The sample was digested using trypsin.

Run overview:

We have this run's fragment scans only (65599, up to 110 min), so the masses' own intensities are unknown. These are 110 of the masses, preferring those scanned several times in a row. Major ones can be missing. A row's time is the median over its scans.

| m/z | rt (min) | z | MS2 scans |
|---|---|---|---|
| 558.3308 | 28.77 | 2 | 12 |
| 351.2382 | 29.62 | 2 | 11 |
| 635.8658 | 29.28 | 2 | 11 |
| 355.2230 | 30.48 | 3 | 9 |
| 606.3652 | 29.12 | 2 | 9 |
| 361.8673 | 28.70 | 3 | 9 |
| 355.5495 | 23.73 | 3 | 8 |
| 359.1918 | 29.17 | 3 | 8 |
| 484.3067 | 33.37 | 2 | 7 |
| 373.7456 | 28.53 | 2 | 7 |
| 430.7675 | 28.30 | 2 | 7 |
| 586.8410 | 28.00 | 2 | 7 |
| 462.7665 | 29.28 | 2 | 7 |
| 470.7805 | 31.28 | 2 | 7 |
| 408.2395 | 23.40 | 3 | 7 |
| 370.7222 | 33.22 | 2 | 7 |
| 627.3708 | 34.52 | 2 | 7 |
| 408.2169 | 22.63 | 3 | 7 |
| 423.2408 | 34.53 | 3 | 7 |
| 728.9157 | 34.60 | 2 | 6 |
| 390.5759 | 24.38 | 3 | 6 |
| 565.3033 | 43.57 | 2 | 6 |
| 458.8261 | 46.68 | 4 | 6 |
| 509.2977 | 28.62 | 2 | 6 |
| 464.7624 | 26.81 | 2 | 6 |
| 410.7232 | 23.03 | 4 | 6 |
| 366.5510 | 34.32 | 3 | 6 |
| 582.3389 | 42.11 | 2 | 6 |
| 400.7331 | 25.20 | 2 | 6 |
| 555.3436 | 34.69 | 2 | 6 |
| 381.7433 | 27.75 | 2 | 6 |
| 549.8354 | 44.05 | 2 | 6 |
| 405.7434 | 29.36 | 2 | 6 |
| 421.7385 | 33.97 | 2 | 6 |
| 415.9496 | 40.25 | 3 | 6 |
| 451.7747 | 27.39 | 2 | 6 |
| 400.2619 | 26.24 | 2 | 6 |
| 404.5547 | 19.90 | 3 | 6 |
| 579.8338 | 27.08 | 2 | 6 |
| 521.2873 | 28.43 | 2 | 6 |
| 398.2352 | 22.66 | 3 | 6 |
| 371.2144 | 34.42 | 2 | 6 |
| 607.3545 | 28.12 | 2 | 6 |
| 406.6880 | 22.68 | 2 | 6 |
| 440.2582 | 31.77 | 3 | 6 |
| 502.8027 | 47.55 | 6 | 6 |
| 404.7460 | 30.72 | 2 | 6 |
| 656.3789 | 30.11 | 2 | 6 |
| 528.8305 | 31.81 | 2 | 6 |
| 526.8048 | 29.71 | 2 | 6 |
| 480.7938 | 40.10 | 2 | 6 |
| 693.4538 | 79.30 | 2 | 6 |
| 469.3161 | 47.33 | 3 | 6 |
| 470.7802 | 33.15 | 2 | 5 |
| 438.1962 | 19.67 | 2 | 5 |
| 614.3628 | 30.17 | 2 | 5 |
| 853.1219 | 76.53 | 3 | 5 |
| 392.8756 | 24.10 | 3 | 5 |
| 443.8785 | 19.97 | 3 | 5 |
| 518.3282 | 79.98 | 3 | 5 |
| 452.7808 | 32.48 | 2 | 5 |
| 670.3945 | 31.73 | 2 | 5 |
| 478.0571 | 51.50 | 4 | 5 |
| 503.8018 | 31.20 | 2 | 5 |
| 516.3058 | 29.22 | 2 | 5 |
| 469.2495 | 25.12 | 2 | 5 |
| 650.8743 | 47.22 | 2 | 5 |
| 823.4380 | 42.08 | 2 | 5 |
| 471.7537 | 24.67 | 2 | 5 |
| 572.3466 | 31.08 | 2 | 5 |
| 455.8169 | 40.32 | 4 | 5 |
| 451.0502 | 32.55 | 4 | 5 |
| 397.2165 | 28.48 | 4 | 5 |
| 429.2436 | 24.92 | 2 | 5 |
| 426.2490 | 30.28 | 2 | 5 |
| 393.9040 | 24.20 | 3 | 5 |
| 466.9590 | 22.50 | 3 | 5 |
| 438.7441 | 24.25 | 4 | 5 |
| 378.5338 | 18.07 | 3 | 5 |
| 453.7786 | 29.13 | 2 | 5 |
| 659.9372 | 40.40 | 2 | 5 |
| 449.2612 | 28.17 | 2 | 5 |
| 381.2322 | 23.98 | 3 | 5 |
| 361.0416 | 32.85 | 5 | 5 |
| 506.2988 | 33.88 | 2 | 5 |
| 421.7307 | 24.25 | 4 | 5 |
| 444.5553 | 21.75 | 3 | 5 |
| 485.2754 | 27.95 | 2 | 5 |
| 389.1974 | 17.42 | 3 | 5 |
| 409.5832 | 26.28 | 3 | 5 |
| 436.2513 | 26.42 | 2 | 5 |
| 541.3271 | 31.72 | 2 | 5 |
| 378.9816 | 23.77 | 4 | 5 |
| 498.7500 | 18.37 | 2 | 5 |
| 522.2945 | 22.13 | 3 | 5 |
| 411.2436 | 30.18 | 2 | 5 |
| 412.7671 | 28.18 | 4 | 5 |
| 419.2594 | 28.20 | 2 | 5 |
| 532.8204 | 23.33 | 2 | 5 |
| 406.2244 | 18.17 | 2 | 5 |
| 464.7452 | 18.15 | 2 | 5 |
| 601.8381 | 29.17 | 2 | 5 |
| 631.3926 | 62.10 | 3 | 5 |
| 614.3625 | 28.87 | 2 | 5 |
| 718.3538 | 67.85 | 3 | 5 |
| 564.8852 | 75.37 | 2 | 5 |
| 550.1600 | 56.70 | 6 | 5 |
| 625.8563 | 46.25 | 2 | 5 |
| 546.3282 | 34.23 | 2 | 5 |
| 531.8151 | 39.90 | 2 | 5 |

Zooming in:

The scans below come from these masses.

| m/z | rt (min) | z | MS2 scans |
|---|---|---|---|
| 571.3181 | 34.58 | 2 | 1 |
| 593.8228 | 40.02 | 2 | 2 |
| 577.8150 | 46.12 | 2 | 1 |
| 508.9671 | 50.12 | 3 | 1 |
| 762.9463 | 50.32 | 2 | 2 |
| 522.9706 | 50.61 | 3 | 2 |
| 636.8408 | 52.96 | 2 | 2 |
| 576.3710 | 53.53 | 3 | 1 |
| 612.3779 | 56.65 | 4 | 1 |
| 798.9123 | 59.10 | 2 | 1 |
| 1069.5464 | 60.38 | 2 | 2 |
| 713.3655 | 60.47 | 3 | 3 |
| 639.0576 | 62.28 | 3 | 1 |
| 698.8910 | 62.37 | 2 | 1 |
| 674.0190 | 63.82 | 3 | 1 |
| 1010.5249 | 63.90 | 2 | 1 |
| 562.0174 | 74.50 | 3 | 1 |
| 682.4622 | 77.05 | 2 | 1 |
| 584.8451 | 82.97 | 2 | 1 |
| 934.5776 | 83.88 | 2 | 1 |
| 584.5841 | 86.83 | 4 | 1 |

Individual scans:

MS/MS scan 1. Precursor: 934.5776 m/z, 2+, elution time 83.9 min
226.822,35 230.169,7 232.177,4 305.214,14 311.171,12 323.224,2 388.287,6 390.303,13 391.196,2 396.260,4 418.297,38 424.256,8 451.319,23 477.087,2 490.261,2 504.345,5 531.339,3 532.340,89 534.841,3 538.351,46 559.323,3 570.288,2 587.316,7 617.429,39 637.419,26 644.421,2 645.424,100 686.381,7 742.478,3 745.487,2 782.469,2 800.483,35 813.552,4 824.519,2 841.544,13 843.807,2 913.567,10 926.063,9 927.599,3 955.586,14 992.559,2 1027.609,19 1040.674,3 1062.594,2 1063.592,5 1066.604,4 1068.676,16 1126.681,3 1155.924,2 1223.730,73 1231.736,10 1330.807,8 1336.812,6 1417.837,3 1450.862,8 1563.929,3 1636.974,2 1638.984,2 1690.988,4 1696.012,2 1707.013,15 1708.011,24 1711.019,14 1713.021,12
Potential peptides:
1. (+304.21)-LNIPVNIYVSK(+304.21) | very high, 99%
Labelled peaks:
226.822,35[unassigned] 230.169,7[unassigned] 232.177,4[unassigned] 305.214,14[intact tag] 311.171,12[PVN internal] 323.224,2[unassigned] 388.287,6[unassigned] 390.303,13[a1] 391.196,2[NIY internal] 396.260,4[unassigned] 418.297,38[b1] 424.256,8[NIPV internal] 451.319,23[y1] 477.087,2[unassigned] 490.261,2[unassigned] 504.345,5[a2] 531.339,3[unassigned] 532.340,89[b2] 534.841,3[unassigned] 538.351,46[y2] 559.323,3[unassigned] 570.288,2[unassigned] 587.316,7[PVNIY internal] 617.429,39[a3] 637.419,26[y3] 644.421,2[unassigned] 645.424,100[b3] 686.381,7[PVNIYV internal] 742.478,3[b4] 745.487,2[unassigned] 782.469,2[y4-H2O] 800.483,35[y4] 813.552,4[a5] 824.519,2[b5-NH3] 841.544,13[b5] 843.807,2[unassigned] 913.567,10[y5] 926.063,9[prec-NH3++] 927.599,3[a6] 955.586,14[b6] 992.559,2[unassigned] 1027.609,19[y6] 1040.674,3[a7] 1062.594,2[unassigned] 1063.592,5[unassigned] 1066.604,4[unassigned] 1068.676,16[b7] 1126.681,3[y7] 1155.924,2[unassigned] 1223.730,73[y8] 1231.736,10[b8] 1330.807,8[b9] 1336.812,6[y9] 1417.837,3[b10] 1450.862,8[y10] 1563.929,3[unassigned] 1636.974,2[unassigned] 1638.984,2[unassigned] 1690.988,4[unassigned] 1696.012,2[unassigned] 1707.013,15[unassigned] 1708.011,24[unassigned] 1711.019,14[unassigned] 1713.021,12[unassigned]

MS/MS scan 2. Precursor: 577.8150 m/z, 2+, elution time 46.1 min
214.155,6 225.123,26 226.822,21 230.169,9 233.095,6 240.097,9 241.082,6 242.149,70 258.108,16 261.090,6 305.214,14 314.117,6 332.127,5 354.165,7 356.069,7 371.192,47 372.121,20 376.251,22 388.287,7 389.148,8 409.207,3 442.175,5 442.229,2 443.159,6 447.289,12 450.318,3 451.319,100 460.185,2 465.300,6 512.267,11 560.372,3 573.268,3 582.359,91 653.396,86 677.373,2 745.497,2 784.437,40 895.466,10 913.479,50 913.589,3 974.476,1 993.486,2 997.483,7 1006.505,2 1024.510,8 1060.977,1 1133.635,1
Potential peptides:
1. LQEMAMK(+304.21) | very high, 99%
Labelled peaks:
214.155,6[a2] 225.123,26[b2-NH3] 226.822,21[unassigned] 230.169,9[unassigned] 233.095,6[EM-CO internal] 240.097,9[QE-H2O internal] 241.082,6[unassigned] 242.149,70[b2] 258.108,16[QE internal] 261.090,6[EM internal] 305.214,14[intact tag] 314.117,6[EMA-H2O internal] 332.127,5[EMA internal] 354.165,7[b3-NH3] 356.069,7[unassigned] 371.192,47[b3] 372.121,20[unassigned] 376.251,22[unassigned] 388.287,7[unassigned] 389.148,8[QEM internal] 409.207,3[unassigned] 442.175,5[unassigned] 442.229,2[unassigned] 443.159,6[unassigned] 447.289,12[unassigned] 450.318,3[unassigned] 451.319,100[y1] 460.185,2[QEMA internal] 465.300,6[unassigned] 512.267,11[y6-H2O++] 560.372,3[unassigned] 573.268,3[b5] 582.359,91[y2] 653.396,86[y3] 677.373,2[unassigned] 745.497,2[unassigned] 784.437,40[y4] 895.466,10[y5-H2O] 913.479,50[y5] 913.589,3[unassigned] 974.476,1[unassigned] 993.486,2[unassigned] 997.483,7[unassigned] 1006.505,2[unassigned] 1024.510,8[y6-NH3] 1060.977,1[unassigned] 1133.635,1[unassigned]

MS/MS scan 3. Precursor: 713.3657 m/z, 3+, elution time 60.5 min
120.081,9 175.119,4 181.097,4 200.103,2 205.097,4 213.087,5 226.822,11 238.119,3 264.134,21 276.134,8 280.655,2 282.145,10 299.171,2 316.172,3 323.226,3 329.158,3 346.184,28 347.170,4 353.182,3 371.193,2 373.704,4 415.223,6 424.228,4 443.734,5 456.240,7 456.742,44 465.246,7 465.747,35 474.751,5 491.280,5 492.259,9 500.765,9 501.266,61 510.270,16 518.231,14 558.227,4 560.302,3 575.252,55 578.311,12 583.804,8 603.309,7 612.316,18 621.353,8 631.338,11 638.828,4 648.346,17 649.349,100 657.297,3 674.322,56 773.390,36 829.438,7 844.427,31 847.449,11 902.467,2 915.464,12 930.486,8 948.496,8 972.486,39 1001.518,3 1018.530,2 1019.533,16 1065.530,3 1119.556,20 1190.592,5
Potential peptides:
1. (+304.21)-GESAPTTAFGAAVVGGDNGR | very high, 99%
Labelled peaks:
120.081,9[immonium F] 175.119,4[y1] 181.097,4[unassigned] 200.103,2[GAA internal] 205.097,4[FG internal] 213.087,5[unassigned] 226.822,11[unassigned] 238.119,3[unassigned] 264.134,21[unassigned] 276.134,8[AFG internal] 280.655,2[unassigned] 282.145,10[unassigned] 299.171,2[GAAV internal] 316.172,3[unassigned] 323.226,3[unassigned] 329.158,3[y3-NH3] 346.184,28[y3] 347.170,4[AFGA internal] 353.182,3[unassigned] 371.193,2[APTT internal] 373.704,4[unassigned] 415.223,6[unassigned] 424.228,4[unassigned] 443.734,5[unassigned] 456.240,7[unassigned] 456.742,44[unassigned] 465.246,7[unassigned] 465.747,35[unassigned] 474.751,5[unassigned] 491.280,5[b2] 492.259,9[unassigned] 500.765,9[unassigned] 501.266,61[unassigned] 510.270,16[unassigned] 518.231,14[y5] 558.227,4[y6-NH3] 560.302,3[b3-H2O] 575.252,55[y6] 578.311,12[b3] 583.804,8[unassigned] 603.309,7[unassigned] 612.316,18[unassigned] 621.353,8[a4] 631.338,11[b4-H2O] 638.828,4[unassigned] 648.346,17[unassigned] 649.349,100[b4] 657.297,3[y7-NH3] 674.322,56[y7] 773.390,36[y8] 829.438,7[b6-H2O] 844.427,31[y9] 847.449,11[b6] 902.467,2[unassigned] 915.464,12[y10] 930.486,8[b7-H2O] 948.496,8[b7] 972.486,39[y11] 1001.518,3[b8-H2O] 1018.530,2[unassigned] 1019.533,16[b8] 1065.530,3[unassigned] 1119.556,20[y12] 1190.592,5[y13]

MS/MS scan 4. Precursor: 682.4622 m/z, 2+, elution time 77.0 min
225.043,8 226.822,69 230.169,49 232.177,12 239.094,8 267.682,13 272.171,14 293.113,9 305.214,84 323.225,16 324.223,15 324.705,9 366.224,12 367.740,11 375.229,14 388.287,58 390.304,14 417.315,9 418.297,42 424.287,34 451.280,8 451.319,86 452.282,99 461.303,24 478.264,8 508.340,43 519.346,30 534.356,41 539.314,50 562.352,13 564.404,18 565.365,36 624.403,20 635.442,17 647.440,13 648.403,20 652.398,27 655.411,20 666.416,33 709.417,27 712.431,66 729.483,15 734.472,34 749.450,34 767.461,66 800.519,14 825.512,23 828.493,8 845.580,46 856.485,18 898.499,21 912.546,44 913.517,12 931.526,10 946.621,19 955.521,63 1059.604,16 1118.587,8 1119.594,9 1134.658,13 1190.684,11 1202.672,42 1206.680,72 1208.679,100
Potential peptides:
1. (+304.21)-LTPLALK(+304.21) | low, 55%
2. another sequence or form | low, 45%
Labelled peaks:
225.043,8[unassigned] 226.822,69[unassigned] 230.169,49[unassigned] 232.177,12[unassigned] 239.094,8[unassigned] 267.682,13[unassigned] 272.171,14[unassigned] 293.113,9[unassigned] 305.214,84[intact tag] 323.225,16[unassigned] 324.223,15[unassigned] 324.705,9[unassigned] 366.224,12[unassigned] 367.740,11[unassigned] 375.229,14[unassigned] 388.287,58[unassigned] 390.304,14[a1] 417.315,9[unassigned] 418.297,42[b1] 424.287,34[unassigned] 451.280,8[unassigned] 451.319,86[y1] 452.282,99[unassigned] 461.303,24[unassigned] 478.264,8[unassigned] 508.340,43[unassigned] 519.346,30[b2] 534.356,41[unassigned] 539.314,50[unassigned] 562.352,13[unassigned] 564.404,18[y2] 565.365,36[unassigned] 624.403,20[unassigned] 635.442,17[y3] 647.440,13[unassigned] 648.403,20[unassigned] 652.398,27[unassigned] 655.411,20[unassigned] 666.416,33[unassigned] 709.417,27[unassigned] 712.431,66[unassigned] 729.483,15[b4] 734.472,34[unassigned] 749.450,34[unassigned] 767.461,66[unassigned] 800.519,14[b5] 825.512,23[unassigned] 828.493,8[unassigned] 845.580,46[y5] 856.485,18[unassigned] 898.499,21[unassigned] 912.546,44[unassigned] 913.517,12[unassigned] 931.526,10[unassigned] 946.621,19[y6] 955.521,63[unassigned] 1059.604,16[unassigned] 1118.587,8[unassigned] 1119.594,9[unassigned] 1134.658,13[unassigned] 1190.684,11[unassigned] 1202.672,42[unassigned] 1206.680,72[unassigned] 1208.679,100[unassigned]
Looks chimeric with: (+304.21)-FSIGFGK(+304.21), charge 2, m/z 682.41; its peaks: 508.340 y2, 539.314 b2, 652.398 b3, 655.411 y3, 709.417 b4, 712.431 y4, 825.512 y5, 856.485 b5, 912.546 y6

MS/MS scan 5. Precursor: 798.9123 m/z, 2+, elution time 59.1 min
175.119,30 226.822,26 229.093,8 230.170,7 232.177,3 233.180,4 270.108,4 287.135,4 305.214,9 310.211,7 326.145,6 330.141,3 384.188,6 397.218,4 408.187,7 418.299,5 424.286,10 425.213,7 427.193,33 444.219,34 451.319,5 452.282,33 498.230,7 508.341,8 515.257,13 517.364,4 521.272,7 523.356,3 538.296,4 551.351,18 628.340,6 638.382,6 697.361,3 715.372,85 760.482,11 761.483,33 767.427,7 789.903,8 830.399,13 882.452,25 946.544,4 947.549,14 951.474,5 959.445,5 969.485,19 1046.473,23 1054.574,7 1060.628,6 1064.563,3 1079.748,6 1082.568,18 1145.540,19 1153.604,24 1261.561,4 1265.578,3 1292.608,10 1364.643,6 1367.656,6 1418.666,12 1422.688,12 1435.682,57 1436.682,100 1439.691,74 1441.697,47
Potential peptides:
1. (+304.21)-FVSEDSLAPGDR | very high, 99%
Labelled peaks:
175.119,30[y1] 226.822,26[unassigned] 229.093,8[unassigned] 230.170,7[unassigned] 232.177,3[unassigned] 233.180,4[unassigned] 270.108,4[PGD internal] 287.135,4[unassigned] 305.214,9[intact tag] 310.211,7[unassigned] 326.145,6[unassigned] 330.141,3[y3-NH3] 384.188,6[unassigned] 397.218,4[unassigned] 408.187,7[unassigned] 418.299,5[unassigned] 424.286,10[a1] 425.213,7[unassigned] 427.193,33[y4-NH3] 444.219,34[y4] 451.319,5[unassigned] 452.282,33[b1] 498.230,7[y5-NH3] 508.341,8[unassigned] 515.257,13[y5] 517.364,4[unassigned] 521.272,7[unassigned] 523.356,3[a2] 538.296,4[unassigned] 551.351,18[b2] 628.340,6[y6] 638.382,6[b3] 697.361,3[y7-H2O] 715.372,85[y7] 760.482,11[unassigned] 761.483,33[unassigned] 767.427,7[b4] 789.903,8[prec-H2O++] 830.399,13[y8] 882.452,25[b5] 946.544,4[unassigned] 947.549,14[unassigned] 951.474,5[b6-H2O] 959.445,5[y9] 969.485,19[b6] 1046.473,23[y10] 1054.574,7[a7] 1060.628,6[unassigned] 1064.563,3[b7-H2O] 1079.748,6[unassigned] 1082.568,18[b7] 1145.540,19[y11] 1153.604,24[b8] 1261.561,4[unassigned] 1265.578,3[unassigned] 1292.608,10[unassigned] 1364.643,6[unassigned] 1367.656,6[unassigned] 1418.666,12[unassigned] 1422.688,12[unassigned] 1435.682,57[unassigned] 1436.682,100[unassigned] 1439.691,74[unassigned] 1441.697,47[unassigned]

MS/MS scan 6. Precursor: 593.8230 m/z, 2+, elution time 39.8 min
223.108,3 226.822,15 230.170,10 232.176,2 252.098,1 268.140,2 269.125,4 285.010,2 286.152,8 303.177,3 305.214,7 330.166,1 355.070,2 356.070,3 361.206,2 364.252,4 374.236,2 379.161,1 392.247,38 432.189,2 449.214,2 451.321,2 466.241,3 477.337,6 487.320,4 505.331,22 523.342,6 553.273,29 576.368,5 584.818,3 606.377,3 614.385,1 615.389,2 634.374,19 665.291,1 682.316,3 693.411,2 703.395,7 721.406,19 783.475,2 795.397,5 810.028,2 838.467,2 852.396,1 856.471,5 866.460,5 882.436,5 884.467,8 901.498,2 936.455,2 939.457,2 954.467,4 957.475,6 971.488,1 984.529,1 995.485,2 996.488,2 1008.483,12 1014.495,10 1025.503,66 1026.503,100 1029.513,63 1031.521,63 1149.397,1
Potential peptides:
1. (+304.21)-SLESYQR | very high, 99%
Labelled peaks:
223.108,3[unassigned] 226.822,15[unassigned] 230.170,10[unassigned] 232.176,2[unassigned] 252.098,1[unassigned] 268.140,2[unassigned] 269.125,4[unassigned] 285.010,2[unassigned] 286.152,8[y2-NH3] 303.177,3[y2] 305.214,7[intact tag] 330.166,1[LES internal] 355.070,2[unassigned] 356.070,3[unassigned] 361.206,2[unassigned] 364.252,4[a1] 374.236,2[unassigned] 379.161,1[SYQ internal] 392.247,38[b1] 432.189,2[unassigned] 449.214,2[y3-NH3] 451.321,2[unassigned] 466.241,3[y3] 477.337,6[a2] 487.320,4[b2-H2O] 505.331,22[b2] 523.342,6[unassigned] 553.273,29[y4] 576.368,5[unassigned] 584.818,3[prec-H2O++] 606.377,3[a3] 614.385,1[unassigned] 615.389,2[unassigned] 634.374,19[b3] 665.291,1[y5-NH3] 682.316,3[y5] 693.411,2[a4] 703.395,7[b4-H2O] 721.406,19[b4] 783.475,2[unassigned] 795.397,5[y6] 810.028,2[unassigned] 838.467,2[unassigned] 852.396,1[unassigned] 856.471,5[a5] 866.460,5[b5-H2O] 882.436,5[unassigned] 884.467,8[b5] 901.498,2[unassigned] 936.455,2[unassigned] 939.457,2[unassigned] 954.467,4[unassigned] 957.475,6[unassigned] 971.488,1[unassigned] 984.529,1[unassigned] 995.485,2[unassigned] 996.488,2[unassigned] 1008.483,12[unassigned] 1014.495,10[unassigned] 1025.503,66[unassigned] 1026.503,100[unassigned] 1029.513,63[unassigned] 1031.521,63[unassigned] 1149.397,1[unassigned]

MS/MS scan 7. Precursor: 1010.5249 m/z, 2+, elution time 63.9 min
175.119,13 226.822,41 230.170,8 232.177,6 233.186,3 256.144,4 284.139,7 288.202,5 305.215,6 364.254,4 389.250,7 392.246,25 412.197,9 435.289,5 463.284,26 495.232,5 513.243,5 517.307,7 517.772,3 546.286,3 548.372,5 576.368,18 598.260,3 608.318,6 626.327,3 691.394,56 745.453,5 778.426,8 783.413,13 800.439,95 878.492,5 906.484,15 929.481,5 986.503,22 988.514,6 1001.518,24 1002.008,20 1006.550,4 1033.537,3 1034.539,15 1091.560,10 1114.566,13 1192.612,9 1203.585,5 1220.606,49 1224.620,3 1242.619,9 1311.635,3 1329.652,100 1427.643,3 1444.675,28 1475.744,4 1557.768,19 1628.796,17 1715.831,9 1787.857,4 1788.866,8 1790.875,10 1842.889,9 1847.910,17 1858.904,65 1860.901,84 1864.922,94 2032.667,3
Potential peptides:
1. (+304.21)-SALDSQQGEPWQTIR | very high, 99%
Labelled peaks:
175.119,13[y1] 226.822,41[unassigned] 230.170,8[unassigned] 232.177,6[unassigned] 233.186,3[unassigned] 256.144,4[PW-CO internal] 284.139,7[PW internal] 288.202,5[y2] 305.215,6[intact tag] 364.254,4[a1] 389.250,7[y3] 392.246,25[b1] 412.197,9[PWQ internal] 435.289,5[a2] 463.284,26[b2] 495.232,5[unassigned] 513.243,5[PWQT internal] 517.307,7[y4] 517.772,3[unassigned] 546.286,3[unassigned] 548.372,5[a3] 576.368,18[b3] 598.260,3[unassigned] 608.318,6[unassigned] 626.327,3[PWQTI internal] 691.394,56[b4] 745.453,5[unassigned] 778.426,8[b5] 783.413,13[y6-NH3] 800.439,95[y6] 878.492,5[a6] 906.484,15[b6] 929.481,5[y7] 986.503,22[y8] 988.514,6[unassigned] 1001.518,24[prec-H2O++] 1002.008,20[prec-NH3++] 1006.550,4[a7] 1033.537,3[unassigned] 1034.539,15[b7] 1091.560,10[b8] 1114.566,13[y9] 1192.612,9[a9] 1203.585,5[b9-NH3] 1220.606,49[b9] 1224.620,3[y10-H2O] 1242.619,9[y10] 1311.635,3[y11-H2O] 1329.652,100[y11] 1427.643,3[y12-NH3] 1444.675,28[y12] 1475.744,4[unassigned] 1557.768,19[y13] 1628.796,17[y14] 1715.831,9[b13-NH3] 1787.857,4[unassigned] 1788.866,8[unassigned] 1790.875,10[unassigned] 1842.889,9[unassigned] 1847.910,17[unassigned] 1858.904,65[unassigned] 1860.901,84[unassigned] 1864.922,94[unassigned] 2032.667,3[unassigned]

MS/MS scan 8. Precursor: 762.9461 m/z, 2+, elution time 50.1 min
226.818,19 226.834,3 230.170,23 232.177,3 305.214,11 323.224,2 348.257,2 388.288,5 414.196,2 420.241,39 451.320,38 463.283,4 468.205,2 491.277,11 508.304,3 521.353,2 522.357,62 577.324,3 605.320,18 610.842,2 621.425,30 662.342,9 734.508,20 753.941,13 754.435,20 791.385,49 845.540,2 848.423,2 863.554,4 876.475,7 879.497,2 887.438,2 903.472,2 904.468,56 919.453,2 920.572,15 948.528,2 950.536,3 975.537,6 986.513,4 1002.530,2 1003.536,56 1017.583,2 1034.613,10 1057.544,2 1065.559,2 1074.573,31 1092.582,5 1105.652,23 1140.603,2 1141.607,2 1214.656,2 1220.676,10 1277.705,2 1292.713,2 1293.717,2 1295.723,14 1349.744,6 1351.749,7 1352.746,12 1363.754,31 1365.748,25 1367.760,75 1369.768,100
Potential peptides:
1. (+304.21)-DANGELVAK(+304.21) | very high, 99%
Labelled peaks:
226.818,19[unassigned] 226.834,3[unassigned] 230.170,23[unassigned] 232.177,3[unassigned] 305.214,11[intact tag] 323.224,2[unassigned] 348.257,2[unassigned] 388.288,5[unassigned] 414.196,2[NGEL internal] 420.241,39[b1] 451.320,38[y1] 463.283,4[a2] 468.205,2[unassigned] 491.277,11[b2] 508.304,3[unassigned] 521.353,2[unassigned] 522.357,62[y2] 577.324,3[a3] 605.320,18[b3] 610.842,2[unassigned] 621.425,30[y3] 662.342,9[b4] 734.508,20[y4] 753.941,13[prec-H2O++] 754.435,20[prec-NH3++] 791.385,49[b5] 845.540,2[y5-H2O] 848.423,2[unassigned] 863.554,4[y5] 876.475,7[a6] 879.497,2[unassigned] 887.438,2[b6-NH3] 903.472,2[unassigned] 904.468,56[b6] 919.453,2[unassigned] 920.572,15[y6] 948.528,2[unassigned] 950.536,3[unassigned] 975.537,6[a7] 986.513,4[b7-NH3] 1002.530,2[unassigned] 1003.536,56[b7] 1017.583,2[y7-NH3] 1034.613,10[y7] 1057.544,2[b8-NH3] 1065.559,2[unassigned] 1074.573,31[b8] 1092.582,5[unassigned] 1105.652,23[y8] 1140.603,2[unassigned] 1141.607,2[unassigned] 1214.656,2[unassigned] 1220.676,10[unassigned] 1277.705,2[unassigned] 1292.713,2[unassigned] 1293.717,2[unassigned] 1295.723,14[unassigned] 1349.744,6[unassigned] 1351.749,7[unassigned] 1352.746,12[unassigned] 1363.754,31[unassigned] 1365.748,25[unassigned] 1367.760,75[unassigned] 1369.768,100[unassigned]

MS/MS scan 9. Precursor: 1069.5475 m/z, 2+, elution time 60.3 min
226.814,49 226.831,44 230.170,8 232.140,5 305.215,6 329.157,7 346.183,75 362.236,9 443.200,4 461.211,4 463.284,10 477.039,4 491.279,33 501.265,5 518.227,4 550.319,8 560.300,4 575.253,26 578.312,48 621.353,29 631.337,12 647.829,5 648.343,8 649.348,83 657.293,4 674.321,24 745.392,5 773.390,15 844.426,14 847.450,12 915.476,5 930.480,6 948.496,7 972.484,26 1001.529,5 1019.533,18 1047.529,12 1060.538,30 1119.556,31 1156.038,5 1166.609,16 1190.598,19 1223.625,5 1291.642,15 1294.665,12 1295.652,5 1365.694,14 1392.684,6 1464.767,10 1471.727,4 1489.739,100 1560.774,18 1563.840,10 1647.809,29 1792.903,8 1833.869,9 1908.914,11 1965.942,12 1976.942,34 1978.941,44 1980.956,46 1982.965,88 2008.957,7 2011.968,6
The same neutral mass as scan 3, in a different charge state and at about the same time. Recurring here: that scan's y5, y6, y7, y8, y9, y11, y12 and y13.
Potential peptides:
1. (+304.21)-GESAPTTAFGAAVVGGDNGR | very high, 99%
Labelled peaks:
226.814,49[unassigned] 226.831,44[unassigned] 230.170,8[unassigned] 232.140,5[y2] 305.215,6[intact tag] 329.157,7[y3-NH3] 346.183,75[y3] 362.236,9[b1] 443.200,4[y4-H2O] 461.211,4[y4] 463.284,10[a2] 477.039,4[unassigned] 491.279,33[b2] 501.265,5[unassigned] 518.227,4[y5] 550.319,8[a3] 560.300,4[b3-H2O] 575.253,26[y6] 578.312,48[b3] 621.353,29[a4] 631.337,12[b4-H2O] 647.829,5[unassigned] 648.343,8[unassigned] 649.348,83[b4] 657.293,4[y7-NH3] 674.321,24[y7] 745.392,5[unassigned] 773.390,15[y8] 844.426,14[y9] 847.450,12[b6] 915.476,5[unassigned] 930.480,6[b7-H2O] 948.496,7[b7] 972.484,26[y11] 1001.529,5[b8-H2O] 1019.533,18[b8] 1047.529,12[unassigned] 1060.538,30[prec-H2O++] 1119.556,31[y12] 1156.038,5[unassigned] 1166.609,16[b9] 1190.598,19[y13] 1223.625,5[b10] 1291.642,15[y14] 1294.665,12[b11] 1295.652,5[unassigned] 1365.694,14[b12] 1392.684,6[y15] 1464.767,10[b13] 1471.727,4[y16-H2O] 1489.739,100[y16] 1560.774,18[y17] 1563.840,10[b14] 1647.809,29[y18] 1792.903,8[b17] 1833.869,9[unassigned] 1908.914,11[unassigned] 1965.942,12[unassigned] 1976.942,34[unassigned] 1978.941,44[unassigned] 1980.956,46[unassigned] 1982.965,88[unassigned] 2008.957,7[unassigned] 2011.968,6[unassigned]

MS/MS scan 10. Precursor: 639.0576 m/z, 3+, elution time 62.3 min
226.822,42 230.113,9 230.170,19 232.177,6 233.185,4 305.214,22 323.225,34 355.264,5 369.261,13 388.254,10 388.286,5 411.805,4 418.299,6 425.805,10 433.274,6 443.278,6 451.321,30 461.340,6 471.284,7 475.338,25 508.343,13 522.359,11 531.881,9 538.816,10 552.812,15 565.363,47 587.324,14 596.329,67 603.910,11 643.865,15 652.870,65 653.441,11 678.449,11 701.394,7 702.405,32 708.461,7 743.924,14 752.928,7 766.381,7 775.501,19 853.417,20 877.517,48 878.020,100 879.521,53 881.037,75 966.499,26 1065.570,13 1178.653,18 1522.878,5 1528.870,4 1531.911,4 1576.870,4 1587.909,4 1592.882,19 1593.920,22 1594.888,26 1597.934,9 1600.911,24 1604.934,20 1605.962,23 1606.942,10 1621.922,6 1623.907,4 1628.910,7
Potential peptides:
1. (+304.21)-K(+304.21)LVISGVYSNAR | high, 90%
Labelled peaks:
226.822,42[unassigned] 230.113,9[unassigned] 230.170,19[unassigned] 232.177,6[unassigned] 233.185,4[unassigned] 305.214,22[intact tag] 323.225,34[unassigned] 355.264,5[unassigned] 369.261,13[b1++] 388.254,10[unassigned] 388.286,5[unassigned] 411.805,4[unassigned] 418.299,6[unassigned] 425.805,10[b2++] 433.274,6[unassigned] 443.278,6[unassigned] 451.321,30[unassigned] 461.340,6[unassigned] 471.284,7[unassigned] 475.338,25[b3++] 508.343,13[unassigned] 522.359,11[unassigned] 531.881,9[b4++] 538.816,10[unassigned] 552.812,15[unassigned] 565.363,47[unassigned] 587.324,14[unassigned] 596.329,67[unassigned] 603.910,11[b6++] 643.865,15[unassigned] 652.870,65[unassigned] 653.441,11[b7++] 678.449,11[unassigned] 701.394,7[unassigned] 702.405,32[unassigned] 708.461,7[unassigned] 743.924,14[unassigned] 752.928,7[unassigned] 766.381,7[y7] 775.501,19[unassigned] 853.417,20[y8] 877.517,48[unassigned] 878.020,100[unassigned] 879.521,53[unassigned] 881.037,75[unassigned] 966.499,26[y9] 1065.570,13[y10] 1178.653,18[y11] 1522.878,5[unassigned] 1528.870,4[unassigned] 1531.911,4[unassigned] 1576.870,4[unassigned] 1587.909,4[unassigned] 1592.882,19[unassigned] 1593.920,22[unassigned] 1594.888,26[unassigned] 1597.934,9[unassigned] 1600.911,24[unassigned] 1604.934,20[unassigned] 1605.962,23[unassigned] 1606.942,10[unassigned] 1621.922,6[unassigned] 1623.907,4[unassigned] 1628.910,7[unassigned]

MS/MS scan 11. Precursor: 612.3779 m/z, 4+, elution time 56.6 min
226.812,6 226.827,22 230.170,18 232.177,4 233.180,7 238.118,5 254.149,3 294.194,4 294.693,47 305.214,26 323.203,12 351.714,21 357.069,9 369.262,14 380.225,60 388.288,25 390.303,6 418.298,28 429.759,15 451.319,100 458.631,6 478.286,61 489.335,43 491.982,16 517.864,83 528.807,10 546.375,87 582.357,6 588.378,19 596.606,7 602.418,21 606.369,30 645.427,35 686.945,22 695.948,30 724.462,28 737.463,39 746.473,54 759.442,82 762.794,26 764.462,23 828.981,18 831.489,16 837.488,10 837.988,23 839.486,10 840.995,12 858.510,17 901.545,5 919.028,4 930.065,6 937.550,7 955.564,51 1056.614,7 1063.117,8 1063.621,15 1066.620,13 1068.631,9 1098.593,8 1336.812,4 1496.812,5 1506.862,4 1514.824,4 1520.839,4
Potential peptides:
1. (+304.21)-LAIK(+304.21)GPTTTPVGGGHK(+304.21) | very high, 99%
Labelled peaks:
226.812,6[unassigned] 226.827,22[unassigned] 230.170,18[unassigned] 232.177,4[unassigned] 233.180,7[unassigned] 238.118,5[unassigned] 254.149,3[PVG internal] 294.194,4[unassigned] 294.693,47[y2++] 305.214,26[intact tag] 323.203,12[y3++] 351.714,21[y4++] 357.069,9[unassigned] 369.262,14[unassigned] 380.225,60[y5++] 388.288,25[unassigned] 390.303,6[a1] 418.298,28[b1] 429.759,15[y6++] 451.319,100[y1] 458.631,6[unassigned] 478.286,61[y7++] 489.335,43[b2] 491.982,16[unassigned] 517.864,83[b4++] 528.807,10[y8++] 546.375,87[b5++] 582.357,6[unassigned] 588.378,19[y2] 596.606,7[unassigned] 602.418,21[b3] 606.369,30[unassigned] 645.427,35[b7++] 686.945,22[b8-H2O++] 695.948,30[b8++] 724.462,28[unassigned] 737.463,39[b9-H2O++] 746.473,54[b9++] 759.442,82[y5] 762.794,26[unassigned] 764.462,23[unassigned] 828.981,18[unassigned] 831.489,16[unassigned] 837.488,10[unassigned] 837.988,23[unassigned] 839.486,10[unassigned] 840.995,12[unassigned] 858.510,17[y6] 901.545,5[unassigned] 919.028,4[unassigned] 930.065,6[b14++] 937.550,7[unassigned] 955.564,51[y7] 1056.614,7[y8] 1063.117,8[unassigned] 1063.621,15[unassigned] 1066.620,13[unassigned] 1068.631,9[unassigned] 1098.593,8[unassigned] 1336.812,4[unassigned] 1496.812,5[unassigned] 1506.862,4[unassigned] 1514.824,4[unassigned] 1520.839,4[unassigned]

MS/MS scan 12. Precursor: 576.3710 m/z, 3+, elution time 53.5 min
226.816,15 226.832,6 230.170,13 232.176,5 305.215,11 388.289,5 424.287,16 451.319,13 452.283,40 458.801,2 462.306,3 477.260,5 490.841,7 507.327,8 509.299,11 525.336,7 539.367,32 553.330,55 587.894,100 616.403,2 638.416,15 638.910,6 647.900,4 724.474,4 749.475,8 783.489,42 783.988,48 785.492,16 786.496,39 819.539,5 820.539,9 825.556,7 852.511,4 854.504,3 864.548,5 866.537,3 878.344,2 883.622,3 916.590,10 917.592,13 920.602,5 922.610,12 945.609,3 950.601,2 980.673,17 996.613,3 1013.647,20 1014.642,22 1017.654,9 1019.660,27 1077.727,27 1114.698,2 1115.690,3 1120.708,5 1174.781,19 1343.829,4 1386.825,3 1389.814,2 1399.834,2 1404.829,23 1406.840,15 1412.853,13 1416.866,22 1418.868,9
Potential peptides:
1. (+304.21)-FTPPPK(+304.21)K(+304.21) | very high, 99%
Labelled peaks:
226.816,15[unassigned] 226.832,6[unassigned] 230.170,13[unassigned] 232.176,5[unassigned] 305.215,11[intact tag] 388.289,5[unassigned] 424.287,16[a1] 451.319,13[y1] 452.283,40[b1] 458.801,2[unassigned] 462.306,3[unassigned] 477.260,5[unassigned] 490.841,7[y3++] 507.327,8[unassigned] 509.299,11[unassigned] 525.336,7[a2] 539.367,32[y4++] 553.330,55[b2] 587.894,100[y5++] 616.403,2[unassigned] 638.416,15[y6++] 638.910,6[unassigned] 647.900,4[unassigned] 724.474,4[unassigned] 749.475,8[unassigned] 783.489,42[unassigned] 783.988,48[unassigned] 785.492,16[unassigned] 786.496,39[unassigned] 819.539,5[unassigned] 820.539,9[unassigned] 825.556,7[unassigned] 852.511,4[unassigned] 854.504,3[unassigned] 864.548,5[unassigned] 866.537,3[unassigned] 878.344,2[unassigned] 883.622,3[y2] 916.590,10[unassigned] 917.592,13[unassigned] 920.602,5[unassigned] 922.610,12[unassigned] 945.609,3[unassigned] 950.601,2[unassigned] 980.673,17[y3] 996.613,3[unassigned] 1013.647,20[unassigned] 1014.642,22[unassigned] 1017.654,9[unassigned] 1019.660,27[unassigned] 1077.727,27[y4] 1114.698,2[unassigned] 1115.690,3[unassigned] 1120.708,5[unassigned] 1174.781,19[y5] 1343.829,4[unassigned] 1386.825,3[unassigned] 1389.814,2[unassigned] 1399.834,2[unassigned] 1404.829,23[unassigned] 1406.840,15[unassigned] 1412.853,13[unassigned] 1416.866,22[unassigned] 1418.868,9[unassigned]

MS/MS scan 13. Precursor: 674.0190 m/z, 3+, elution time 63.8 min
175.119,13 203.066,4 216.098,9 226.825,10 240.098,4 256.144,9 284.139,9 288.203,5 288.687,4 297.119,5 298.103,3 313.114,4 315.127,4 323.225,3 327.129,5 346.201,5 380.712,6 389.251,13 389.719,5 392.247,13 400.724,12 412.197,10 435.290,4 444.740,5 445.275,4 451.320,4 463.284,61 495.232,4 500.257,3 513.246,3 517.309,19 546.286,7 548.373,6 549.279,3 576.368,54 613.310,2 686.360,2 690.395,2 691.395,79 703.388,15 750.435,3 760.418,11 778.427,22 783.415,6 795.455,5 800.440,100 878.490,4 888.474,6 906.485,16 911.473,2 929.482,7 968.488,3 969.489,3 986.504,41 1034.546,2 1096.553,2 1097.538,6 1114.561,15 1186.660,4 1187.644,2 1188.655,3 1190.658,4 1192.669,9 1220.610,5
Same neutral mass as scan 7, at another charge and at about the same time. Shared peaks include that scan's y1, y2, y3, y4, y6, y7, y8 and y9.
Potential peptides:
1. (+304.21)-SALDSQQGEPWQTIR | very high, 99%
Labelled peaks:
175.119,13[y1] 203.066,4[DS internal] 216.098,9[SQ internal] 226.825,10[unassigned] 240.098,4[unassigned] 256.144,9[PW-CO internal] 284.139,9[PW internal] 288.203,5[y2] 288.687,4[unassigned] 297.119,5[QGE-H2O internal] 298.103,3[unassigned] 313.114,4[unassigned] 315.127,4[QGE internal] 323.225,3[unassigned] 327.129,5[unassigned] 346.201,5[unassigned] 380.712,6[unassigned] 389.251,13[y3] 389.719,5[unassigned] 392.247,13[b1] 400.724,12[y6++] 412.197,10[PWQ internal] 435.290,4[a2] 444.740,5[unassigned] 445.275,4[b2-H2O] 451.320,4[unassigned] 463.284,61[b2] 495.232,4[unassigned] 500.257,3[unassigned] 513.246,3[PWQT internal] 517.309,19[y4] 546.286,7[unassigned] 548.373,6[a3] 549.279,3[unassigned] 576.368,54[b3] 613.310,2[unassigned] 686.360,2[y5-NH3] 690.395,2[unassigned] 691.395,79[b4] 703.388,15[y5] 750.435,3[a5] 760.418,11[b5-H2O] 778.427,22[b5] 783.415,6[y6-NH3] 795.455,5[unassigned] 800.440,100[y6] 878.490,4[a6] 888.474,6[b6-H2O] 906.485,16[b6] 911.473,2[y7-H2O] 929.482,7[y7] 968.488,3[y8-H2O] 969.489,3[y8-H2O 13C] 986.504,41[y8] 1034.546,2[b7] 1096.553,2[y9-H2O] 1097.538,6[y9-NH3] 1114.561,15[y9] 1186.660,4[unassigned] 1187.644,2[unassigned] 1188.655,3[unassigned] 1190.658,4[unassigned] 1192.669,9[unassigned] 1220.610,5[b9]

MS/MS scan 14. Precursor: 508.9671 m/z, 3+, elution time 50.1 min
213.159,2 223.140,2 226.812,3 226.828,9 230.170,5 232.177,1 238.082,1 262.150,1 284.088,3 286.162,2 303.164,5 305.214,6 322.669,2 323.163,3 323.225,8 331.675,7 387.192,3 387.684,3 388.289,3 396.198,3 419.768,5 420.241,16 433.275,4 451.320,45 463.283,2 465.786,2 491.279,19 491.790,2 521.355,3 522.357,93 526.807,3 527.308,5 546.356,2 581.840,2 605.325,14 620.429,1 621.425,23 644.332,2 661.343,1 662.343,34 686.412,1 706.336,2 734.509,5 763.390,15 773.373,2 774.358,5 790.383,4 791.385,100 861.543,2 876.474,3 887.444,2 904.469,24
Same neutral mass as scan 8, at another charge and at about the same time. Recurring here: scan 8's b3, b4, b5, b6, y1, y2, y3 and y4.
Potential peptides:
1. (+304.21)-DANGELVAK(+304.21) | very high, 99%
Labelled peaks:
213.159,2[LV internal] 223.140,2[unassigned] 226.812,3[unassigned] 226.828,9[unassigned] 230.170,5[unassigned] 232.177,1[unassigned] 238.082,1[unassigned] 262.150,1[unassigned] 284.088,3[unassigned] 286.162,2[unassigned] 303.164,5[unassigned] 305.214,6[intact tag] 322.669,2[unassigned] 323.163,3[unassigned] 323.225,8[unassigned] 331.675,7[unassigned] 387.192,3[unassigned] 387.684,3[unassigned] 388.289,3[unassigned] 396.198,3[unassigned] 419.768,5[unassigned] 420.241,16[b1] 433.275,4[unassigned] 451.320,45[y1] 463.283,2[a2] 465.786,2[unassigned] 491.279,19[b2] 491.790,2[unassigned] 521.355,3[unassigned] 522.357,93[y2] 526.807,3[unassigned] 527.308,5[unassigned] 546.356,2[unassigned] 581.840,2[unassigned] 605.325,14[b3] 620.429,1[unassigned] 621.425,23[y3] 644.332,2[b4-H2O] 661.343,1[unassigned] 662.343,34[b4] 686.412,1[unassigned] 706.336,2[unassigned] 734.509,5[y4] 763.390,15[a5] 773.373,2[b5-H2O] 774.358,5[b5-NH3] 790.383,4[unassigned] 791.385,100[b5] 861.543,2[unassigned] 876.474,3[a6] 887.444,2[b6-NH3] 904.469,24[b6]

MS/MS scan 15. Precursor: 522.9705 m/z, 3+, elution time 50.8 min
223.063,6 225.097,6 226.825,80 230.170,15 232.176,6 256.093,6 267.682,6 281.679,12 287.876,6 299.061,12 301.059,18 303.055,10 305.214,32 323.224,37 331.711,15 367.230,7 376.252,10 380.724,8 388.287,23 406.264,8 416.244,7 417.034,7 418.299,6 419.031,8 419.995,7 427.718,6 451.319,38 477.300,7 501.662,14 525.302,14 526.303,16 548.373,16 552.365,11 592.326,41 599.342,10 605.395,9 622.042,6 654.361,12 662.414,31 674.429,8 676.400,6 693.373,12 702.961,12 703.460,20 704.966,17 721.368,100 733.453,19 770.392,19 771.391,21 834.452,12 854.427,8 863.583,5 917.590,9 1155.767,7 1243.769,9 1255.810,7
Potential peptides:
1. (+304.21)-TADELAGAT(-18.01)K(+304.21) | moderate, 80%
2. another sequence or form | very low, 20%
Labelled peaks:
223.063,6[unassigned] 225.097,6[unassigned] 226.825,80[unassigned] 230.170,15[unassigned] 232.176,6[unassigned] 256.093,6[unassigned] 267.682,6[y2++] 281.679,12[unassigned] 287.876,6[unassigned] 299.061,12[unassigned] 301.059,18[unassigned] 303.055,10[unassigned] 305.214,32[intact tag] 323.224,37[unassigned] 331.711,15[y4++] 367.230,7[y5++] 376.252,10[unassigned] 380.724,8[unassigned] 388.287,23[unassigned] 406.264,8[b1] 416.244,7[unassigned] 417.034,7[unassigned] 418.299,6[unassigned] 419.031,8[unassigned] 419.995,7[unassigned] 427.718,6[unassigned] 451.319,38[y1] 477.300,7[b2] 501.662,14[unassigned] 525.302,14[unassigned] 526.303,16[unassigned] 548.373,16[unassigned] 552.365,11[unassigned] 592.326,41[b3] 599.342,10[unassigned] 605.395,9[y3] 622.042,6[unassigned] 654.361,12[unassigned] 662.414,31[y4] 674.429,8[unassigned] 676.400,6[unassigned] 693.373,12[a4] 702.961,12[unassigned] 703.460,20[unassigned] 704.966,17[unassigned] 721.368,100[b4] 733.453,19[y5] 770.392,19[unassigned] 771.391,21[unassigned] 834.452,12[b5] 854.427,8[unassigned] 863.583,5[unassigned] 917.590,9[unassigned] 1155.767,7[unassigned] 1243.769,9[unassigned] 1255.810,7[unassigned]

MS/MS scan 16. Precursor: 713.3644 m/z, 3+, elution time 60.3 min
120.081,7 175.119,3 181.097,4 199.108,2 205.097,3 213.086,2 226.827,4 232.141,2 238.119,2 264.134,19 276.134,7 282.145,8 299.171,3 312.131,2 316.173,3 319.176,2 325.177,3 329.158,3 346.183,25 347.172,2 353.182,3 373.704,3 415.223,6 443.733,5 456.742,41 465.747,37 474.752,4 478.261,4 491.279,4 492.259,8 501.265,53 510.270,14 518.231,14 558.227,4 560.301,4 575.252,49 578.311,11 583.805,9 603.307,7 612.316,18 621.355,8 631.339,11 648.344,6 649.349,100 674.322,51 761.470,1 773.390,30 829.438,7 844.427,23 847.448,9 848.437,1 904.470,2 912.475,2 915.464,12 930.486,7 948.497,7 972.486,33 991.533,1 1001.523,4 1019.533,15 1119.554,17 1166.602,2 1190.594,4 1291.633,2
The same precursor as scan 3 and at about the same time. Shared peaks include that scan's y6, y7, y8, y9, y10, y11, y12 and y13.
Potential peptides:
1. (+304.21)-GESAPTTAFGAAVVGGDNGR | very high, 99%
Labelled peaks:
120.081,7[immonium F] 175.119,3[y1] 181.097,4[PT-H2O internal] 199.108,2[PT internal] 205.097,3[FG internal] 213.086,2[unassigned] 226.827,4[unassigned] 232.141,2[y2] 238.119,2[unassigned] 264.134,19[unassigned] 276.134,7[AFG internal] 282.145,8[unassigned] 299.171,3[GAAV internal] 312.131,2[unassigned] 316.173,3[unassigned] 319.176,2[unassigned] 325.177,3[unassigned] 329.158,3[y3-NH3] 346.183,25[y3] 347.172,2[AFGA internal] 353.182,3[unassigned] 373.704,3[unassigned] 415.223,6[unassigned] 443.733,5[unassigned] 456.742,41[unassigned] 465.747,37[unassigned] 474.752,4[unassigned] 478.261,4[unassigned] 491.279,4[b2] 492.259,8[unassigned] 501.265,53[unassigned] 510.270,14[unassigned] 518.231,14[y5] 558.227,4[y6-NH3] 560.301,4[b3-H2O] 575.252,49[y6] 578.311,11[b3] 583.805,9[unassigned] 603.307,7[unassigned] 612.316,18[unassigned] 621.355,8[a4] 631.339,11[b4-H2O] 648.344,6[unassigned] 649.349,100[b4] 674.322,51[y7] 761.470,1[unassigned] 773.390,30[y8] 829.438,7[b6-H2O] 844.427,23[y9] 847.448,9[b6] 848.437,1[unassigned] 904.470,2[unassigned] 912.475,2[unassigned] 915.464,12[y10] 930.486,7[b7-H2O] 948.497,7[b7] 972.486,33[y11] 991.533,1[a8] 1001.523,4[b8-H2O] 1019.533,15[b8] 1119.554,17[y12] 1166.602,2[b9] 1190.594,4[y13] 1291.633,2[y14]

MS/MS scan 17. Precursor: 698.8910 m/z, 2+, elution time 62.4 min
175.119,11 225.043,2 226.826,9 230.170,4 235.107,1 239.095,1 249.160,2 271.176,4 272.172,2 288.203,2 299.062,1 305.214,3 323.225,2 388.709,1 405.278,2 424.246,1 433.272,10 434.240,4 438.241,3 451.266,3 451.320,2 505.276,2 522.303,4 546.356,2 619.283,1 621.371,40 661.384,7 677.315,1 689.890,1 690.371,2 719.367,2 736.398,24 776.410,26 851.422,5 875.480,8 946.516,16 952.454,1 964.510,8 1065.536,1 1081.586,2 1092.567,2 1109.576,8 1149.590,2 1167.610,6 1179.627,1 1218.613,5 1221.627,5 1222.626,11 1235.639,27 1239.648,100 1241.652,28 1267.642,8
Potential peptides:
1. (+304.21)-QLDDVAYIR | very high, 99%
Labelled peaks:
175.119,11[y1] 225.043,2[unassigned] 226.826,9[unassigned] 230.170,4[unassigned] 235.107,1[AY internal] 239.095,1[unassigned] 249.160,2[unassigned] 271.176,4[y2-NH3] 272.172,2[unassigned] 288.203,2[y2] 299.062,1[unassigned] 305.214,3[intact tag] 323.225,2[unassigned] 388.709,1[unassigned] 405.278,2[a1] 424.246,1[unassigned] 433.272,10[b1] 434.240,4[y3-NH3] 438.241,3[unassigned] 451.266,3[y3] 451.320,2[unassigned] 505.276,2[y4-NH3] 522.303,4[y4] 546.356,2[b2] 619.283,1[unassigned] 621.371,40[y5] 661.384,7[b3] 677.315,1[unassigned] 689.890,1[prec-H2O++] 690.371,2[prec-NH3++] 719.367,2[y6-NH3] 736.398,24[y6] 776.410,26[b4] 851.422,5[y7] 875.480,8[b5] 946.516,16[b6] 952.454,1[unassigned] 964.510,8[y8] 1065.536,1[unassigned] 1081.586,2[a7] 1092.567,2[unassigned] 1109.576,8[b7] 1149.590,2[unassigned] 1167.610,6[unassigned] 1179.627,1[unassigned] 1218.613,5[unassigned] 1221.627,5[unassigned] 1222.626,11[unassigned] 1235.639,27[unassigned] 1239.648,100[unassigned] 1241.652,28[unassigned] 1267.642,8[unassigned]

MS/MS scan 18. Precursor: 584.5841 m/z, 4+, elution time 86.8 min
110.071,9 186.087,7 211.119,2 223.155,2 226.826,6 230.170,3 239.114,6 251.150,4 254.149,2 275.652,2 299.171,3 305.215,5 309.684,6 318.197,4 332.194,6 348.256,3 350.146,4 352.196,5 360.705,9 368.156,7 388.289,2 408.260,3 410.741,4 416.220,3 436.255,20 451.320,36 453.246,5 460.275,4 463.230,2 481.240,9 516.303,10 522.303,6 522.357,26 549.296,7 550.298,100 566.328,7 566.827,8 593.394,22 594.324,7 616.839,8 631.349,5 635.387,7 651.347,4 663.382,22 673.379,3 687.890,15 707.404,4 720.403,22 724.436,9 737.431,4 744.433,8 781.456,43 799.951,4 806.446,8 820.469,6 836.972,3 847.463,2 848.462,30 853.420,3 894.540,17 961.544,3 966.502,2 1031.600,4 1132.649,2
Potential peptides:
1. (+304.21)-MNIGQILETHLGMAAK(+304.21) | very high, 99%
Labelled peaks:
110.071,9[immonium H] 186.087,7[GQ internal] 211.119,2[TH-CO internal] 223.155,2[HL-CO internal] 226.826,6[unassigned] 230.170,3[unassigned] 239.114,6[TH internal] 251.150,4[HL internal] 254.149,2[unassigned] 275.652,2[unassigned] 299.171,3[IGQ internal] 305.215,5[intact tag] 309.684,6[unassigned] 318.197,4[unassigned] 332.194,6[unassigned] 348.256,3[unassigned] 350.146,4[ETH-H2O internal] 352.196,5[THL internal] 360.705,9[unassigned] 368.156,7[ETH internal] 388.289,2[unassigned] 408.260,3[a1] 410.741,4[unassigned] 416.220,3[unassigned] 436.255,20[b1] 451.320,36[y1] 453.246,5[unassigned] 460.275,4[unassigned] 463.230,2[unassigned] 481.240,9[LETH internal] 516.303,10[y7++] 522.303,6[a2] 522.357,26[y2] 549.296,7[unassigned] 550.298,100[b2] 566.328,7[unassigned] 566.827,8[y8++] 593.394,22[y3] 594.324,7[unassigned] 616.839,8[unassigned] 631.349,5[y9++] 635.387,7[a3] 651.347,4[unassigned] 663.382,22[b3] 673.379,3[unassigned] 687.890,15[y10++] 707.404,4[y4-NH3] 720.403,22[b4] 724.436,9[y4] 737.431,4[unassigned] 744.433,8[y11++] 781.456,43[y5] 799.951,4[y12-NH3++] 806.446,8[b12++] 820.469,6[a5] 836.972,3[y13++] 847.463,2[unassigned] 848.462,30[b5] 853.420,3[unassigned] 894.540,17[y6] 961.544,3[b6] 966.502,2[unassigned] 1031.600,4[y7] 1132.649,2[y8]

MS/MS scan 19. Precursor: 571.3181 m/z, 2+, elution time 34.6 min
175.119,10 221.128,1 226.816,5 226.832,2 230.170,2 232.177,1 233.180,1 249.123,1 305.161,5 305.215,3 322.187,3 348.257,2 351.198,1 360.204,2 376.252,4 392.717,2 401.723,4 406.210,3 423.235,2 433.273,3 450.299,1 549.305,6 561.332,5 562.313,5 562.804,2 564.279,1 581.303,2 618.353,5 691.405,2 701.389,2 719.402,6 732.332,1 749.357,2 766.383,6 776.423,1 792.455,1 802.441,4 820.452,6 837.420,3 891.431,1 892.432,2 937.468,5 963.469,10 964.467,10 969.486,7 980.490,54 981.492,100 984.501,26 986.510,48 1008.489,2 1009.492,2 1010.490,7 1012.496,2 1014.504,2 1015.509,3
Potential peptides:
1. (+304.21)-AGQGTTFR | very high, 99%
Labelled peaks:
175.119,10[y1] 221.128,1[unassigned] 226.816,5[unassigned] 226.832,2[unassigned] 230.170,2[unassigned] 232.177,1[unassigned] 233.180,1[unassigned] 249.123,1[unassigned] 305.161,5[y2-NH3] 305.215,3[intact tag] 322.187,3[y2] 348.257,2[a1] 351.198,1[unassigned] 360.204,2[unassigned] 376.252,4[b1] 392.717,2[unassigned] 401.723,4[unassigned] 406.210,3[y3-NH3] 423.235,2[y3] 433.273,3[b2] 450.299,1[unassigned] 549.305,6[unassigned] 561.332,5[b3] 562.313,5[prec-H2O++] 562.804,2[prec-NH3++] 564.279,1[y5-NH3] 581.303,2[y5] 618.353,5[b4] 691.405,2[a5] 701.389,2[b5-H2O] 719.402,6[b5] 732.332,1[unassigned] 749.357,2[y7-NH3] 766.383,6[y7] 776.423,1[unassigned] 792.455,1[a6] 802.441,4[b6-H2O] 820.452,6[b6] 837.420,3[unassigned] 891.431,1[unassigned] 892.432,2[unassigned] 937.468,5[unassigned] 963.469,10[unassigned] 964.467,10[unassigned] 969.486,7[unassigned] 980.490,54[unassigned] 981.492,100[unassigned] 984.501,26[unassigned] 986.510,48[unassigned] 1008.489,2[unassigned] 1009.492,2[unassigned] 1010.490,7[unassigned] 1012.496,2[unassigned] 1014.504,2[unassigned] 1015.509,3[unassigned]

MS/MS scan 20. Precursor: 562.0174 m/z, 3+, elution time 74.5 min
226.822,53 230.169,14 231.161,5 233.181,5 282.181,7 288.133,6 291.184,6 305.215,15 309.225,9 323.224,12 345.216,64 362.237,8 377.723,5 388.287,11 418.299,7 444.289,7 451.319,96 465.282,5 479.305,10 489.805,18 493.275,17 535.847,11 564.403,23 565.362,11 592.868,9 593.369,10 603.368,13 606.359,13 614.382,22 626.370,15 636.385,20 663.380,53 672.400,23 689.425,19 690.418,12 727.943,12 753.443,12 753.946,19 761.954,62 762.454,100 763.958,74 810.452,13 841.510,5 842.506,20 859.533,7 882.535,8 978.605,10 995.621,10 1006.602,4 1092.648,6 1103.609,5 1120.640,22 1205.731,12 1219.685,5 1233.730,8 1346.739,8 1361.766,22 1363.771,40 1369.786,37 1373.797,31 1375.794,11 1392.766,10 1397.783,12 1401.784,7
Potential peptides:
1. (+304.21)-RIDLGFNLK(+304.21) | very high, 99%
Labelled peaks:
226.822,53[unassigned] 230.169,14[unassigned] 231.161,5[b1++] 233.181,5[unassigned] 282.181,7[unassigned] 288.133,6[unassigned] 291.184,6[unassigned] 305.215,15[intact tag] 309.225,9[unassigned] 323.224,12[unassigned] 345.216,64[b3++] 362.237,8[unassigned] 377.723,5[unassigned] 388.287,11[unassigned] 418.299,7[unassigned] 444.289,7[unassigned] 451.319,96[y1] 465.282,5[unassigned] 479.305,10[unassigned] 489.805,18[y6-NH3++] 493.275,17[unassigned] 535.847,11[unassigned] 564.403,23[y2] 565.362,11[unassigned] 592.868,9[unassigned] 593.369,10[unassigned] 603.368,13[y8-H2O++] 606.359,13[unassigned] 614.382,22[unassigned] 626.370,15[unassigned] 636.385,20[unassigned] 663.380,53[unassigned] 672.400,23[b3-NH3] 689.425,19[b3] 690.418,12[unassigned] 727.943,12[unassigned] 753.443,12[unassigned] 753.946,19[unassigned] 761.954,62[unassigned] 762.454,100[unassigned] 763.958,74[unassigned] 810.452,13[unassigned] 841.510,5[unassigned] 842.506,20[b5-NH3] 859.533,7[b5] 882.535,8[y5] 978.605,10[a6] 995.621,10[y6] 1006.602,4[b6] 1092.648,6[a7] 1103.609,5[b7-NH3] 1120.640,22[b7] 1205.731,12[y8-H2O] 1219.685,5[unassigned] 1233.730,8[b8] 1346.739,8[unassigned] 1361.766,22[unassigned] 1363.771,40[unassigned] 1369.786,37[unassigned] 1373.797,31[unassigned] 1375.794,11[unassigned] 1392.766,10[unassigned] 1397.783,12[unassigned] 1401.784,7[unassigned]

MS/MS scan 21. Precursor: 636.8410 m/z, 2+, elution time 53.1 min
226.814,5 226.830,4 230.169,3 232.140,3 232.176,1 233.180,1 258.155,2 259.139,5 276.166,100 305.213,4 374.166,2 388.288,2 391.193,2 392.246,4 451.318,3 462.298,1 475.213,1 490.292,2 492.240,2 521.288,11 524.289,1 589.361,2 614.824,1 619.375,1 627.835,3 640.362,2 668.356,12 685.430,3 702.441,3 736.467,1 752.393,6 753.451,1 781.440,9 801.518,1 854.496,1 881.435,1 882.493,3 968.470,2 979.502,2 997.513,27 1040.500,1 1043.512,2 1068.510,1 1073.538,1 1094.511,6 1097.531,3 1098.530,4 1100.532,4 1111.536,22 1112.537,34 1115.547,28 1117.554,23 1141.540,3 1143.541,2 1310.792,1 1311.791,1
Potential peptides:
1. (+304.21)-SEFLTDTR | very high, 99%
Labelled peaks:
226.814,5[unassigned] 226.830,4[unassigned] 230.169,3[unassigned] 232.140,3[unassigned] 232.176,1[unassigned] 233.180,1[unassigned] 258.155,2[y2-H2O] 259.139,5[y2-NH3] 276.166,100[y2] 305.213,4[intact tag] 374.166,2[y3-NH3] 388.288,2[unassigned] 391.193,2[y3] 392.246,4[b1] 451.318,3[unassigned] 462.298,1[unassigned] 475.213,1[y4-NH3] 490.292,2[unassigned] 492.240,2[y4] 521.288,11[b2] 524.289,1[unassigned] 589.361,2[unassigned] 614.824,1[unassigned] 619.375,1[unassigned] 627.835,3[prec-H2O++] 640.362,2[a3] 668.356,12[b3] 685.430,3[unassigned] 702.441,3[unassigned] 736.467,1[unassigned] 752.393,6[y6] 753.451,1[a4] 781.440,9[b4] 801.518,1[unassigned] 854.496,1[a5] 881.435,1[y7] 882.493,3[b5] 968.470,2[unassigned] 979.502,2[b6-H2O] 997.513,27[b6] 1040.500,1[unassigned] 1043.512,2[unassigned] 1068.510,1[unassigned] 1073.538,1[unassigned] 1094.511,6[unassigned] 1097.531,3[unassigned] 1098.530,4[unassigned] 1100.532,4[unassigned] 1111.536,22[unassigned] 1112.537,34[unassigned] 1115.547,28[unassigned] 1117.554,23[unassigned] 1141.540,3[unassigned] 1143.541,2[unassigned] 1310.792,1[unassigned] 1311.791,1[unassigned]

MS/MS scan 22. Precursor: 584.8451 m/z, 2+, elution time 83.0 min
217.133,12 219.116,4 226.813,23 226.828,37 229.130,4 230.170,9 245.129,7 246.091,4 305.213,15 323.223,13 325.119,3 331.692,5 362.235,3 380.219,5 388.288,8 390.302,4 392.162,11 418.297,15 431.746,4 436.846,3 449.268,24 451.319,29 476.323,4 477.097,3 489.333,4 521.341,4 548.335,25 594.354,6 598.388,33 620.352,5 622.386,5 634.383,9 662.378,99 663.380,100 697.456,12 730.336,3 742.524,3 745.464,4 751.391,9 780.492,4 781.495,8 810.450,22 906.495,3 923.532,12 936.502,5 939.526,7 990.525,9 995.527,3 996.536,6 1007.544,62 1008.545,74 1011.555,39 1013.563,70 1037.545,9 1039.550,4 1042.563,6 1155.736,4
Potential peptides:
1. (+304.21)-LMNFLAR | moderate, 70%
2. another sequence or form | very low, 30%
Labelled peaks:
217.133,12[unassigned] 219.116,4[unassigned] 226.813,23[unassigned] 226.828,37[unassigned] 229.130,4[y2-NH3] 230.170,9[unassigned] 245.129,7[unassigned] 246.091,4[unassigned] 305.213,15[intact tag] 323.223,13[unassigned] 325.119,3[unassigned] 331.692,5[unassigned] 362.235,3[unassigned] 380.219,5[unassigned] 388.288,8[unassigned] 390.302,4[a1] 392.162,11[unassigned] 418.297,15[b1] 431.746,4[unassigned] 436.846,3[unassigned] 449.268,24[unassigned] 451.319,29[unassigned] 476.323,4[unassigned] 477.097,3[unassigned] 489.333,4[unassigned] 521.341,4[a2] 548.335,25[unassigned] 594.354,6[unassigned] 598.388,33[unassigned] 620.352,5[y5] 622.386,5[unassigned] 634.383,9[unassigned] 662.378,99[unassigned] 663.380,100[b3] 697.456,12[unassigned] 730.336,3[unassigned] 742.524,3[unassigned] 745.464,4[unassigned] 751.391,9[y6] 780.492,4[unassigned] 781.495,8[unassigned] 810.450,22[b4] 906.495,3[unassigned] 923.532,12[b5] 936.502,5[unassigned] 939.526,7[unassigned] 990.525,9[unassigned] 995.527,3[unassigned] 996.536,6[unassigned] 1007.544,62[unassigned] 1008.545,74[unassigned] 1011.555,39[unassigned] 1013.563,70[unassigned] 1037.545,9[unassigned] 1039.550,4[unassigned] 1042.563,6[unassigned] 1155.736,4[unassigned]

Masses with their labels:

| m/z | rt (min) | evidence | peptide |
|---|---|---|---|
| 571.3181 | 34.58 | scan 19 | (+304.21)-AGQGTTFR |
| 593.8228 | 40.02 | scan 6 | (+304.21)-SLESYQR |
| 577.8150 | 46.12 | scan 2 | LQEMAMK(+304.21) |
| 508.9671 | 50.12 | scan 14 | (+304.21)-DANGELVAK(+304.21) |
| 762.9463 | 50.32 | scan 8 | (+304.21)-DANGELVAK(+304.21) |
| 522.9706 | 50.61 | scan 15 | (+304.21)-TADELAGAT(-18.01)K(+304.21) (uncertain) |
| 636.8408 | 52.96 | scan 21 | (+304.21)-SEFLTDTR |
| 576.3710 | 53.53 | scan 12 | (+304.21)-FTPPPK(+304.21)K(+304.21) |
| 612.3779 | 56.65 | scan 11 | (+304.21)-LAIK(+304.21)GPTTTPVGGGHK(+304.21) |
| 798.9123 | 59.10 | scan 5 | (+304.21)-FVSEDSLAPGDR |
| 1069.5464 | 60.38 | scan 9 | (+304.21)-GESAPTTAFGAAVVGGDNGR |
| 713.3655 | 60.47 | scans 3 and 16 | (+304.21)-GESAPTTAFGAAVVGGDNGR |
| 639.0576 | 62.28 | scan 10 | (+304.21)-K(+304.21)LVISGVYSNAR |
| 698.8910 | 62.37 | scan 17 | (+304.21)-QLDDVAYIR |
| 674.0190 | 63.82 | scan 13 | (+304.21)-SALDSQQGEPWQTIR |
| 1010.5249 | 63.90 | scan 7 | (+304.21)-SALDSQQGEPWQTIR |
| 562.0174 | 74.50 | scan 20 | (+304.21)-RIDLGFNLK(+304.21) |
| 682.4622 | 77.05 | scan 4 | (+304.21)-LTPLALK(+304.21) (uncertain) |
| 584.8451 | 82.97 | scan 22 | (+304.21)-LMNFLAR (uncertain) |
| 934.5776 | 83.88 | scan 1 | (+304.21)-LNIPVNIYVSK(+304.21) |
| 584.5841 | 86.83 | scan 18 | (+304.21)-MNIGQILETHLGMAAK(+304.21) |